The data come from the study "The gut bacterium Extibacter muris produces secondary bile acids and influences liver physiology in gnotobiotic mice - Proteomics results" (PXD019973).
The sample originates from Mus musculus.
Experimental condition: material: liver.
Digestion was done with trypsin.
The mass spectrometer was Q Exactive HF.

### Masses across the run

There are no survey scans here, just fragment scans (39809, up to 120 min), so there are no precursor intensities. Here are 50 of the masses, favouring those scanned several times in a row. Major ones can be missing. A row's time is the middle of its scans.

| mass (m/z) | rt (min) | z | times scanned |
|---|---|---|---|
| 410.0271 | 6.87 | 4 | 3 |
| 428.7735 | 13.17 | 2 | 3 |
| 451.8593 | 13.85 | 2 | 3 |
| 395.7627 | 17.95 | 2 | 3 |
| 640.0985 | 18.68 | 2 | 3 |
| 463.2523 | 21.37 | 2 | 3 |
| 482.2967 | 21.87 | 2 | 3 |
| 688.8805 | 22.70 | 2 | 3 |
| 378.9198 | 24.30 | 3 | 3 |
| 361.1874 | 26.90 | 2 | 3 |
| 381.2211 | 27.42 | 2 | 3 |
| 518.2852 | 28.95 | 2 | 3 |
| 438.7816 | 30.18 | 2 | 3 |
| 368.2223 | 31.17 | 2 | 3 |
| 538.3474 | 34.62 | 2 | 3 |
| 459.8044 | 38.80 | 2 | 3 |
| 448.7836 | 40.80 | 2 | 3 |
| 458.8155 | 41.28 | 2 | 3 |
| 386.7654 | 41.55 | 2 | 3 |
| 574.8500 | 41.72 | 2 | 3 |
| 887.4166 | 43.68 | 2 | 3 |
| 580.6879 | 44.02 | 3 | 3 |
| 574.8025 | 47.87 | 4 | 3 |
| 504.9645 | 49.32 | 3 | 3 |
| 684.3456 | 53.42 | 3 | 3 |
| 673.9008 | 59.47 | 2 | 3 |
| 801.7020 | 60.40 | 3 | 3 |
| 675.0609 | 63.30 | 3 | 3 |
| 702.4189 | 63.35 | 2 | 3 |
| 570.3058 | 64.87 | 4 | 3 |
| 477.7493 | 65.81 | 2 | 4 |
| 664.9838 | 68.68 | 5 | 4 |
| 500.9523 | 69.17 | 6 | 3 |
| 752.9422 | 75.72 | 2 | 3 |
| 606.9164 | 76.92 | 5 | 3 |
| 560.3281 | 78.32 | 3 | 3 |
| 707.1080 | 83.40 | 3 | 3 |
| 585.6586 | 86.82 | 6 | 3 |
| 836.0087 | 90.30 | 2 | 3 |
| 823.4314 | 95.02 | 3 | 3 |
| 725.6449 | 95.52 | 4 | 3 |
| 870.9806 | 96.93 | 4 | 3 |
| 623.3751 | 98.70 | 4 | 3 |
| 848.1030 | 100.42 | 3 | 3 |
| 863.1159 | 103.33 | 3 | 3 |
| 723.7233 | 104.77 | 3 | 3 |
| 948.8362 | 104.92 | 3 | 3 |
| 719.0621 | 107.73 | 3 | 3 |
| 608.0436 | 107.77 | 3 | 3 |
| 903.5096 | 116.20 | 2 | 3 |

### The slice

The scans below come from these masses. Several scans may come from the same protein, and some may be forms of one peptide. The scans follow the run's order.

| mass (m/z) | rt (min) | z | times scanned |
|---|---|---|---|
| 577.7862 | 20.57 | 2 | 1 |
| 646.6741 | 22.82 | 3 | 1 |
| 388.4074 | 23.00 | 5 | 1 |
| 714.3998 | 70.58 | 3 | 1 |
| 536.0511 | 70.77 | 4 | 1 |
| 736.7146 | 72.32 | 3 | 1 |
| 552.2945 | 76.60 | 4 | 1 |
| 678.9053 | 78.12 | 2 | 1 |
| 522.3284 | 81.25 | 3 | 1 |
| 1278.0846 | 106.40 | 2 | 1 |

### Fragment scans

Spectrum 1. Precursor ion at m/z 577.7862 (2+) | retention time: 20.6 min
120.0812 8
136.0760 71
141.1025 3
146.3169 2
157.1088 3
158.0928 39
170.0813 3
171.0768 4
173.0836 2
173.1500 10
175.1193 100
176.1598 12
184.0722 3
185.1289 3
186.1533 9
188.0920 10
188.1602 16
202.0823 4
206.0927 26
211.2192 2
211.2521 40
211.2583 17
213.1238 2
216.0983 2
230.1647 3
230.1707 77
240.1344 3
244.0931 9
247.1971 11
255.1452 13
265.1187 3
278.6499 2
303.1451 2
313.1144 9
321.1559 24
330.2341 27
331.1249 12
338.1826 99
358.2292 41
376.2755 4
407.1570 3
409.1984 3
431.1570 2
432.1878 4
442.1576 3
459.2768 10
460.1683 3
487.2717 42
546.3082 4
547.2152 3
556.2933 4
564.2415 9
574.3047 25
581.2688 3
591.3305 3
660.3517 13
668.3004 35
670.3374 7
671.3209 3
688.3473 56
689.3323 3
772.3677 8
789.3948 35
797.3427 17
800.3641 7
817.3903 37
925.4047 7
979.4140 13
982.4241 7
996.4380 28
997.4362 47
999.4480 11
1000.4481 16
Assignments: 136.0760 -> imm Y, 157.1088 -> y(1)-18, 158.0928 -> y(1)-17, 175.1193 -> y(1), 184.0722 -> int SN-18, 202.0823 -> int SN, 216.0983 -> int NE-28, 230.1707 -> intact tag, 244.0931 -> int NE, 313.1144 -> int ESN-18, 321.1559 -> y(2)-17, 330.2341 -> a(1), 331.1249 -> int ESN, 338.1826 -> y(2), 358.2292 -> b(1), 407.1570 -> int NEY, 459.2768 -> a(2), 460.1683 -> int ESNE, 487.2717 -> b(2), 546.3082 -> a(3), 556.2933 -> b(3)-18, 564.2415 -> y(4)-17, 574.3047 -> b(3), 581.2688 -> y(4), 660.3517 -> a(4), 668.3004 -> y(5), 670.3374 -> b(4)-18, 671.3209 -> b(4)-17, 688.3473 -> b(4), 789.3948 -> a(5), 797.3427 -> y(6), 800.3641 -> b(5)-17, 817.3903 -> b(5)
Best hit: [TMT6plex]-QESNEYR
Est. probability: 99%
From: Vimentin (Vim, P20152)

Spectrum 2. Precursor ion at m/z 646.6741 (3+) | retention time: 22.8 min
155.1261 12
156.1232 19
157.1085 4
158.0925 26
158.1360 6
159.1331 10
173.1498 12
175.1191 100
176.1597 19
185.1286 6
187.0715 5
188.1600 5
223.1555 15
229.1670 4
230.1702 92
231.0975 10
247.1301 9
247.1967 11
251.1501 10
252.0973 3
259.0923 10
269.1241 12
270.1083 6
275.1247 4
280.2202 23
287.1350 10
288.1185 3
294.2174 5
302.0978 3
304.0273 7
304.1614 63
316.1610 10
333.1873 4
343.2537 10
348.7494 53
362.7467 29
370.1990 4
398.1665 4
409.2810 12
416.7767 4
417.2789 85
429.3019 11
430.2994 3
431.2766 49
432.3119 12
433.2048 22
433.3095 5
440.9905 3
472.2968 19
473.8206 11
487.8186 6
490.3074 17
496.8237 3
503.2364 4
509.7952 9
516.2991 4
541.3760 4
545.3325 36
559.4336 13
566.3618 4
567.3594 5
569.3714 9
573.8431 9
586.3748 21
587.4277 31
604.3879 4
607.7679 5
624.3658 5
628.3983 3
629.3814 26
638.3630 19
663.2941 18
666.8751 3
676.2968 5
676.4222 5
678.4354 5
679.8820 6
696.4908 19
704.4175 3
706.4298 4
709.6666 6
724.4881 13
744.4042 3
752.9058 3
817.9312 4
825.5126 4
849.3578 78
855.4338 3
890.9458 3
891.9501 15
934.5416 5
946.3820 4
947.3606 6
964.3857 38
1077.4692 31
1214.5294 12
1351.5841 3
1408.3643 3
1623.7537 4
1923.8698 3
Assignments: 157.1085 -> y(1)-18, 158.0925 -> y(1)-17, 175.1191 -> y(1), 187.0715 -> int GE, 223.1555 -> int HL-28, 230.1702 -> intact tag, 231.0975 -> int ET, 247.1301 -> int HH-28, 251.1501 -> int HL, 259.0923 -> int EE, 270.1083 -> int GET-18, 275.1247 -> int HH, 287.1350 -> y(2)-17, 288.1185 -> int GET, 294.2174 -> b(1)^2, 302.0978 -> int DGE, 304.1614 -> y(2), 362.7467 -> b(2)^2, 431.2766 -> b(3)^2, 433.2048 -> y(3), 487.8186 -> b(4)^2, 503.2364 -> int HHLD, 545.3325 -> b(5)^2, 559.4336 -> a(1), 573.8431 -> b(6)^2, 587.4277 -> b(1), 607.7679 -> y(10)^2, 638.3630 -> b(7)^2, 663.2941 -> y(5), 676.2968 -> y(11)^2, 679.8820 -> b(8)-18^2, 696.4908 -> a(2), 724.4881 -> b(2), 744.4042 -> b(9)-18^2, 817.9312 -> b(10)^2, 849.3578 -> y(7), 946.3820 -> y(8)-18, 947.3606 -> y(8)-17, 964.3857 -> y(8), 1077.4692 -> y(9), 1214.5294 -> y(10), 1351.5841 -> y(11)
Best hit: [TMT6plex]-K[TMT6plex]HHLDGETEEER
Est. probability: 99%
From: Glutathione S-transferase Mu 1 (Gstm1, P10649)

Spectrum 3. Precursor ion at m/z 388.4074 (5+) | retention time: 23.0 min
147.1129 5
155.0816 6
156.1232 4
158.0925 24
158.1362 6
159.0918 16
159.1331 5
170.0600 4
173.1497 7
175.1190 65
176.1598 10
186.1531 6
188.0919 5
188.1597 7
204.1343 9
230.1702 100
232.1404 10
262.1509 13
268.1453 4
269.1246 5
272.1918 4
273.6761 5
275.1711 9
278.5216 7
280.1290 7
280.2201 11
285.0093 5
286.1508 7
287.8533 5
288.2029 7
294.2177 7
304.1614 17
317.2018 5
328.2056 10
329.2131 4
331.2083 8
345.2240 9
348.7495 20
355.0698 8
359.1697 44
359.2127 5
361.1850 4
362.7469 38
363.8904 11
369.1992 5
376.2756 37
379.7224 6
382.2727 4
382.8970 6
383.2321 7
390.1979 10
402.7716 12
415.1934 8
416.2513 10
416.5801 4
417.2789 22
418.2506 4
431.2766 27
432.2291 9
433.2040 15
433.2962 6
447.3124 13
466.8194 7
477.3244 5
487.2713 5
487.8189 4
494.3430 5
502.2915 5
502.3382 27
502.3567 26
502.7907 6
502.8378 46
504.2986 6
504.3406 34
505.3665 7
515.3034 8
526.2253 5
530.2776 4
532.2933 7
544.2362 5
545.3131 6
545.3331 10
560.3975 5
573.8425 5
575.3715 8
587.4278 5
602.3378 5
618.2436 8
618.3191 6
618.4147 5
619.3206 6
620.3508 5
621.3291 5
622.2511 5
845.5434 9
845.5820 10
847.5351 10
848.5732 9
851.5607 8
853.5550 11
Same neutral mass as scan 2, in a different charge state and at about the same time. Recurring here: that scan's b(2)^2, b(3)^2, b(4)^2, b(5)^2, b(6)^2, y(1), y(2) and y(3).
Assignments: 158.0925 -> y(1)-17, 175.1190 -> y(1), 230.1702 -> intact tag, 286.1508 -> y(2)-18, 287.8533 -> b(3)^3, 294.2177 -> b(1)^2, 304.1614 -> y(2), 362.7469 -> b(2)^2, 363.8904 -> b(5)^3, 382.8970 -> b(6)^3, 383.2321 -> b(6)^3 iso1, 415.1934 -> y(3)-18, 431.2766 -> b(3)^2, 433.2040 -> y(3), 487.8189 -> b(4)^2, 544.2362 -> y(4)-18, 545.3331 -> b(5)^2, 573.8425 -> b(6)^2, 587.4278 -> b(1)
Best hit: [TMT6plex]-K[TMT6plex]HHLDGETEEER
Est. probability: 99%
From: Glutathione S-transferase Mu 1 (Gstm1, P10649)

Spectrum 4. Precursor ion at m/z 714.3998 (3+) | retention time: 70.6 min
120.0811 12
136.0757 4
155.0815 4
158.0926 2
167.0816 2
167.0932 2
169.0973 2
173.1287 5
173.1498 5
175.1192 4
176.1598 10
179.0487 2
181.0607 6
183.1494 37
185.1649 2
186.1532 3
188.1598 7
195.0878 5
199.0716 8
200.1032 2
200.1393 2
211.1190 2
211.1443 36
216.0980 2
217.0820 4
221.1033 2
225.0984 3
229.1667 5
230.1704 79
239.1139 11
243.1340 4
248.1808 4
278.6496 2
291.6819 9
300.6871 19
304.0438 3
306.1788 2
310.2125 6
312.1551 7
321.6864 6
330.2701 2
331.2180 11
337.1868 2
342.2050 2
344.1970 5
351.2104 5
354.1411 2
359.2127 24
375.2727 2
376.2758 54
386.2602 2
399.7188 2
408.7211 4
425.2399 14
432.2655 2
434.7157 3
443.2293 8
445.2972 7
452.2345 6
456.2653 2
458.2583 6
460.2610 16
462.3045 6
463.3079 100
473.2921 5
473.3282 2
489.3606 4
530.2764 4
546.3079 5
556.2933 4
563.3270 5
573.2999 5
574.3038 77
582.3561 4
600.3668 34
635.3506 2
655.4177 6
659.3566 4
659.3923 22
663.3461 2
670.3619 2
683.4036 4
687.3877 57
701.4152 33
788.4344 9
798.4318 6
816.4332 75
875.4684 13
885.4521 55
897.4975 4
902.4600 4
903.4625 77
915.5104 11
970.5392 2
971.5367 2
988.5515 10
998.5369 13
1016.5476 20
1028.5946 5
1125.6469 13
Assignments: 183.1494 -> int LP-28, 199.0716 -> int ES-18, 211.1190 -> int TH-28, 211.1443 -> int LP, 216.0980 -> int TN, 217.0820 -> int ES, 221.1033 -> int TH-18, 225.0984 -> int HS, 230.1704 -> intact tag, 239.1139 -> int TH, 243.1340 -> int LE, 291.6819 -> y(3)-18^2, 300.6871 -> y(3)^2, 310.2125 -> int PLV, 331.2180 -> a(1), 342.2050 -> y(4)-18^2, 351.2104 -> y(4)^2, 354.1411 -> int DTH, 359.2127 -> b(1), 376.2758 -> y(1), 399.7188 -> y(5)-18^2, 408.7211 -> y(5)^2, 425.2399 -> int PLVD, 432.2655 -> a(2), 445.2972 -> y(2)-18, 458.2583 -> y(6)^2, 460.2610 -> b(2), 463.3079 -> y(2), 546.3079 -> a(3), 556.2933 -> b(3)-18, 563.3270 -> y(8)^2, 574.3038 -> b(3), 582.3561 -> y(3)-18, 600.3668 -> y(3), 659.3923 -> a(4), 663.3461 -> int PLVDTH, 670.3619 -> b(4)-17, 683.4036 -> y(4)-18, 687.3877 -> b(4), 701.4152 -> y(4), 788.4344 -> a(5), 816.4332 -> b(5), 875.4684 -> a(6), 885.4521 -> b(6)-18, 897.4975 -> y(6)-18, 903.4625 -> b(6), 915.5104 -> y(6), 988.5515 -> a(7), 998.5369 -> b(7)-18, 1016.5476 -> b(7), 1028.5946 -> y(7), 1125.6469 -> y(8)
Best hit: [TMT6plex]-ETNLESLPLVDTHSK[TMT6plex]
Est. probability: 99%
From: Vimentin (Vim, P20152)

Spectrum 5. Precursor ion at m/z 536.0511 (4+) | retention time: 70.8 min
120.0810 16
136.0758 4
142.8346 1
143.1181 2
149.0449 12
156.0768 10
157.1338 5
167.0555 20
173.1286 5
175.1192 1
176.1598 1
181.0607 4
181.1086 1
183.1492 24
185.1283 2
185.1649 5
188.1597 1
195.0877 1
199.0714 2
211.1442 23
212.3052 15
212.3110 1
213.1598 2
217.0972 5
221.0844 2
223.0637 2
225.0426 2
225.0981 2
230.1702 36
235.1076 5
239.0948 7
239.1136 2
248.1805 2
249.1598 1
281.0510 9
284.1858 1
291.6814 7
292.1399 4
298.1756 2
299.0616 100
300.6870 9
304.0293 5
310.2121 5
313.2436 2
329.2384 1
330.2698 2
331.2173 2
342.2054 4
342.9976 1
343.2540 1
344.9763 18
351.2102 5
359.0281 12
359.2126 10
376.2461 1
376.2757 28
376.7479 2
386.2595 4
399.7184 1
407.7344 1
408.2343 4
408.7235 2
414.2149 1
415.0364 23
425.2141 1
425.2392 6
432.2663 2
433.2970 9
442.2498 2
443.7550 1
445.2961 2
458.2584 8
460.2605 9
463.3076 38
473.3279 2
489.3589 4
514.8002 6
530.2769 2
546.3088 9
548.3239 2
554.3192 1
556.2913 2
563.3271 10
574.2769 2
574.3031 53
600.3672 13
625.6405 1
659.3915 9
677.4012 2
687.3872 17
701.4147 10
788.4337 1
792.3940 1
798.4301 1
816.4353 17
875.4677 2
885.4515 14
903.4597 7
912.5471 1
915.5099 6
Same neutral mass as scan 4, in a different charge state and at about the same time. Recurring here: that scan's y(3), y(3)^2, y(4), y(4)^2, y(5)^2, y(6), y(6)^2 and y(8)^2.
Assignments: 230.1702 -> intact tag, 291.6814 -> y(3)-18^2, 298.1756 -> int SLP, 300.6870 -> y(3)^2, 310.2121 -> int PLV, 331.2173 -> a(1), 342.2054 -> y(4)-18^2, 351.2102 -> y(4)^2, 359.2126 -> b(1), 376.2757 -> y(1), 399.7184 -> y(5)-18^2, 408.7235 -> y(5)^2, 425.2392 -> int PLVD, 432.2663 -> a(2), 442.2498 -> b(2)-18, 445.2961 -> y(2)-18, 458.2584 -> y(6)^2, 460.2605 -> b(2), 463.3076 -> y(2), 514.8002 -> y(7)^2, 546.3088 -> a(3), 554.3192 -> y(8)-18^2, 556.2913 -> b(3)-18, 563.3271 -> y(8)^2, 574.3031 -> b(3), 600.3672 -> y(3), 659.3915 -> a(4), 687.3872 -> b(4), 701.4147 -> y(4), 788.4337 -> a(5), 816.4353 -> b(5), 875.4677 -> a(6), 885.4515 -> b(6)-18, 903.4597 -> b(6), 915.5099 -> y(6)
Best hit: [TMT6plex]-ETNLESLPLVDTHSK[TMT6plex]
Est. probability: 99%
From: Vimentin (Vim, P20152)

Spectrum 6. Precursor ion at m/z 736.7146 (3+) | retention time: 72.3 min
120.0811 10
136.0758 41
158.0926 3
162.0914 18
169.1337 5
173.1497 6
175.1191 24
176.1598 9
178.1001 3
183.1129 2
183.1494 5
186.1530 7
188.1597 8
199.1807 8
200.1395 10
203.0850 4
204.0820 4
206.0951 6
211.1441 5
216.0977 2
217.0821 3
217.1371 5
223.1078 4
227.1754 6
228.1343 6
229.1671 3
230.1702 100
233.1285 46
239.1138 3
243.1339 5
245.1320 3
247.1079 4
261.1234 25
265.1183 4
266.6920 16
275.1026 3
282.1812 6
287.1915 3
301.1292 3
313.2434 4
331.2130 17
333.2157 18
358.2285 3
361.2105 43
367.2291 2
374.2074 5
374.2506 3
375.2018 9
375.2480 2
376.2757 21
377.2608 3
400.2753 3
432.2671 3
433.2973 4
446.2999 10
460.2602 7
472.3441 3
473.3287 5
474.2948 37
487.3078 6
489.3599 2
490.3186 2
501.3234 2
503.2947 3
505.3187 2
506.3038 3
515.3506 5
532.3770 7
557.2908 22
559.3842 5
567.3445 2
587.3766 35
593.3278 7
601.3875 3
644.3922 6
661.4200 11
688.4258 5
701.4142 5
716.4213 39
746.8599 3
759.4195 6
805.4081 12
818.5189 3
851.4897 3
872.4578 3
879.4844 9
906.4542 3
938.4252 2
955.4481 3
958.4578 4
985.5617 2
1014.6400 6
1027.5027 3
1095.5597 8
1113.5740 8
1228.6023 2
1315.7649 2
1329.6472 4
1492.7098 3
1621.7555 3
Assignments: 136.0758 -> imm Y, 158.0926 -> y(1)-17, 175.1191 -> y(1), 199.1807 -> int LL-28, 217.0821 -> int TD, 227.1754 -> int LL, 230.1702 -> intact tag, 243.1339 -> int LE, 247.1079 -> int YT-18, 265.1183 -> int YT, 266.6920 -> y(2)^2, 331.2130 -> y(3)^2, 333.2157 -> a(1), 361.2105 -> b(1), 446.2999 -> a(2), 474.2948 -> b(2), 487.3078 -> int EK[TMT6plex], 515.3506 -> y(2)-17, 532.3770 -> y(2), 557.2908 -> y(7)^2, 559.3842 -> a(3), 587.3766 -> b(3), 644.3922 -> y(3)-17, 661.4200 -> y(3), 688.4258 -> a(4), 716.4213 -> b(4), 746.8599 -> y(10)^2, 759.4195 -> y(4)-17, 851.4897 -> a(5), 879.4844 -> b(5), 1095.5597 -> b(7), 1113.5740 -> y(7), 1228.6023 -> y(8), 1329.6472 -> y(9), 1492.7098 -> y(10), 1621.7555 -> y(11)
Best hit: [TMT6plex]-MLLEYTDSSYDEK[TMT6plex]R
Est. probability: 99%
From: Glutathione S-transferase Mu 1 (Gstm1, P10649)

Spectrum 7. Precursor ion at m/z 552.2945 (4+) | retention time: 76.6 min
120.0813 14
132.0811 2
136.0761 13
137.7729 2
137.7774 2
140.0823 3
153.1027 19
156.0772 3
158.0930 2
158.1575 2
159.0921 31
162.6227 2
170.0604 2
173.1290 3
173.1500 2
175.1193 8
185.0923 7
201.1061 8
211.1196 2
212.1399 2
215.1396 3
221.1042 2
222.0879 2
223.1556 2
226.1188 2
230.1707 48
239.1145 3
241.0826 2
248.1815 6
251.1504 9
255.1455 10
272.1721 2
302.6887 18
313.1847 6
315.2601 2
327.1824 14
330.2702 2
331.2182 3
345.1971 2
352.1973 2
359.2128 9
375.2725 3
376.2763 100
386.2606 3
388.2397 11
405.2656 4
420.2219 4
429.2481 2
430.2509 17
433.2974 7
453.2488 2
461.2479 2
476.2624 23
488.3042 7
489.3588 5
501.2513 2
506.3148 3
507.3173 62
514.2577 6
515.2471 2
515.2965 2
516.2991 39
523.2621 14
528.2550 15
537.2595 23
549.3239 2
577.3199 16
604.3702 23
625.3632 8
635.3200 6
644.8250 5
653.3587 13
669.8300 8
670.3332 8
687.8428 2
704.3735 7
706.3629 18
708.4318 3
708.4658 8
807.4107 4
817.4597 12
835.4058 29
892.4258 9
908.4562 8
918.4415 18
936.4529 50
Assignments: 120.0813 -> imm F, 211.1196 -> int TH-28, 215.1396 -> int LT, 221.1042 -> int TH-18, 223.1556 -> int HL-28, 230.1707 -> intact tag, 239.1145 -> int TH, 251.1504 -> int HL, 302.6887 -> y(3)^2, 331.2182 -> a(1), 352.1973 -> int THL, 359.2128 -> b(1), 376.2763 -> y(1), 430.2509 -> b(2), 453.2488 -> int THLT, 507.3173 -> y(2), 528.2550 -> b(7)-18^2, 537.2595 -> b(7)^2, 549.3239 -> a(3), 577.3199 -> b(3), 604.3702 -> y(3), 635.3200 -> b(9)-18^2, 687.8428 -> b(10)^2, 706.3629 -> b(4), 807.4107 -> a(5), 835.4058 -> b(5), 908.4562 -> a(6), 918.4415 -> b(6)-18, 936.4529 -> b(6)
Best hit: [TMT6plex]-EAFEETHLTSLDPMK[TMT6plex]
Est. probability: 99%
From: Pyridoxine-5'-phosphate oxidase (Pnpo, Q91XF0)

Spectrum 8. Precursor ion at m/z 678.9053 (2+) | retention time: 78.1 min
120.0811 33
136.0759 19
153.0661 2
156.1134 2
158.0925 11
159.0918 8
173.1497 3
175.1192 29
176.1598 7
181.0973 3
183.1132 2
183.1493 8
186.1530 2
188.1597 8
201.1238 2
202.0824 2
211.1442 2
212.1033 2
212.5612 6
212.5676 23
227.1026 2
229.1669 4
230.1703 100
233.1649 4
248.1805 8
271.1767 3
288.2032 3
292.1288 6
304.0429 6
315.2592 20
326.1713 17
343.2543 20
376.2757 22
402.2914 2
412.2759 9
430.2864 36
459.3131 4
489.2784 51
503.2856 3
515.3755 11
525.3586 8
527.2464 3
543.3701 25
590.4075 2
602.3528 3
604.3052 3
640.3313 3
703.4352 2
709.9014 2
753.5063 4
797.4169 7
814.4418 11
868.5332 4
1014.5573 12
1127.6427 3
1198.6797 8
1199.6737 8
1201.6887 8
Assignments: 158.0925 -> y(1)-17, 175.1192 -> y(1), 183.1132 -> int SI-18, 183.1493 -> int IP-28, 201.1238 -> int SI, 202.0824 -> int SN, 211.1442 -> int IP, 230.1703 -> intact tag, 271.1767 -> y(2)-17, 288.2032 -> y(2), 315.2592 -> a(1), 326.1713 -> int PLD, 343.2543 -> b(1), 402.2914 -> a(2), 412.2759 -> b(2)-18, 430.2864 -> b(2), 489.2784 -> y(4), 515.3755 -> a(3), 525.3586 -> b(3)-18, 527.2464 -> int PLDSN, 543.3701 -> b(3), 604.3052 -> y(5), 640.3313 -> int PLDSNL, 753.5063 -> b(5), 797.4169 -> y(7)-17, 814.4418 -> y(7), 868.5332 -> b(6), 1014.5573 -> y(9)
Best hit: [TMT6plex]-ISIPLDSNLR
Est. probability: 99%
From: Solute carrier family 22 member 27 (Slc22a27, Q76M72) (or a close relative)

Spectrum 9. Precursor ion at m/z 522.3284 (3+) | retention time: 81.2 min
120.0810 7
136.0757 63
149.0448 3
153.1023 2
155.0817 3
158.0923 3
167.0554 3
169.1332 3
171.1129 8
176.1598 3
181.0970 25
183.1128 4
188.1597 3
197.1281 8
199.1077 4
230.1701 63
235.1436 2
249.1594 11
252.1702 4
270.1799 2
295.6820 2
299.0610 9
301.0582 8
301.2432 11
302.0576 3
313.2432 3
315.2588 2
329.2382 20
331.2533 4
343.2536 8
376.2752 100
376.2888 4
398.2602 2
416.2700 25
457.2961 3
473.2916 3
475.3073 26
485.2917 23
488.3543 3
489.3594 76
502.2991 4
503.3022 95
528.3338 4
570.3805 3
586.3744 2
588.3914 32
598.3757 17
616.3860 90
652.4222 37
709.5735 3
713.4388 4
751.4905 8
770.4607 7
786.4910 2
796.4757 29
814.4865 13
Assignments: 136.0757 -> imm Y, 171.1129 -> int PT-28, 181.0970 -> int PT-18, 199.1077 -> int PT, 230.1701 -> intact tag, 301.2432 -> a(1), 329.2382 -> b(1), 376.2752 -> y(1), 398.2602 -> b(2)-18, 416.2700 -> b(2), 485.2917 -> b(3)-18, 489.3594 -> y(2), 503.3022 -> b(3), 588.3914 -> a(4), 598.3757 -> b(4)-18, 616.3860 -> b(4), 652.4222 -> y(3), 713.4388 -> b(5), 751.4905 -> y(4), 786.4910 -> a(6), 796.4757 -> b(6)-18, 814.4865 -> b(6)
Best hit: [TMT6plex]-VSSLPTVYLK[TMT6plex]
Est. probability: 99%
From: Cathepsin D (Ctsd, P18242)

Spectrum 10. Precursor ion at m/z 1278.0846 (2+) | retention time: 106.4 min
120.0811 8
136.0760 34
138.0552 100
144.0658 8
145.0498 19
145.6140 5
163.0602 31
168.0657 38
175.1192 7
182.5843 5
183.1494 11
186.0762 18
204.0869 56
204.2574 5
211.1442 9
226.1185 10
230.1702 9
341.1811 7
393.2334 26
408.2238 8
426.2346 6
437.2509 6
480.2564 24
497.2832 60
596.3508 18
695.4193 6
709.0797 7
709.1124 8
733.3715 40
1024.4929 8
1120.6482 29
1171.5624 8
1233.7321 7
Assignments: none made
Best hit: no reliable match

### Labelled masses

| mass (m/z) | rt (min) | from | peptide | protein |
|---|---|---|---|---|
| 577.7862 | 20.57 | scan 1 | [TMT6plex]-QESNEYR | Vim |
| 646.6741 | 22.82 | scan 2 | [TMT6plex]-K[TMT6plex]HHLDGETEEER | Gstm1 |
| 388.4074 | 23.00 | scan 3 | [TMT6plex]-K[TMT6plex]HHLDGETEEER | Gstm1 |
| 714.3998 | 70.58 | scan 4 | [TMT6plex]-ETNLESLPLVDTHSK[TMT6plex] | Vim |
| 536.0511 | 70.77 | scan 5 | [TMT6plex]-ETNLESLPLVDTHSK[TMT6plex] | Vim |
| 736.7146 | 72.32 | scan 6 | [TMT6plex]-MLLEYTDSSYDEK[TMT6plex]R | Gstm1 |
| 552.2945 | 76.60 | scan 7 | [TMT6plex]-EAFEETHLTSLDPMK[TMT6plex] | Pnpo |
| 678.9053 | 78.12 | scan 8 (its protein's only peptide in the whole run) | [TMT6plex]-ISIPLDSNLR | Slc22a27 (or a close relative) (rests on one peptide) |
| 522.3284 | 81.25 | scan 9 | [TMT6plex]-VSSLPTVYLK[TMT6plex] | Ctsd |
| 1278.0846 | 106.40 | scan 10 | unknown | - |

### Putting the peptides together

- Scans 1, 4 and 5: 2 peptides of Vimentin (Vim, P20152). These scans cover residues 314-320 and 425-439 of its 466 residues.
- Scans 2, 3 and 6: 2 peptides of Glutathione S-transferase Mu 1 (Gstm1, P10649). These scans cover residues 19-32 and 83-94 of its 218 residues.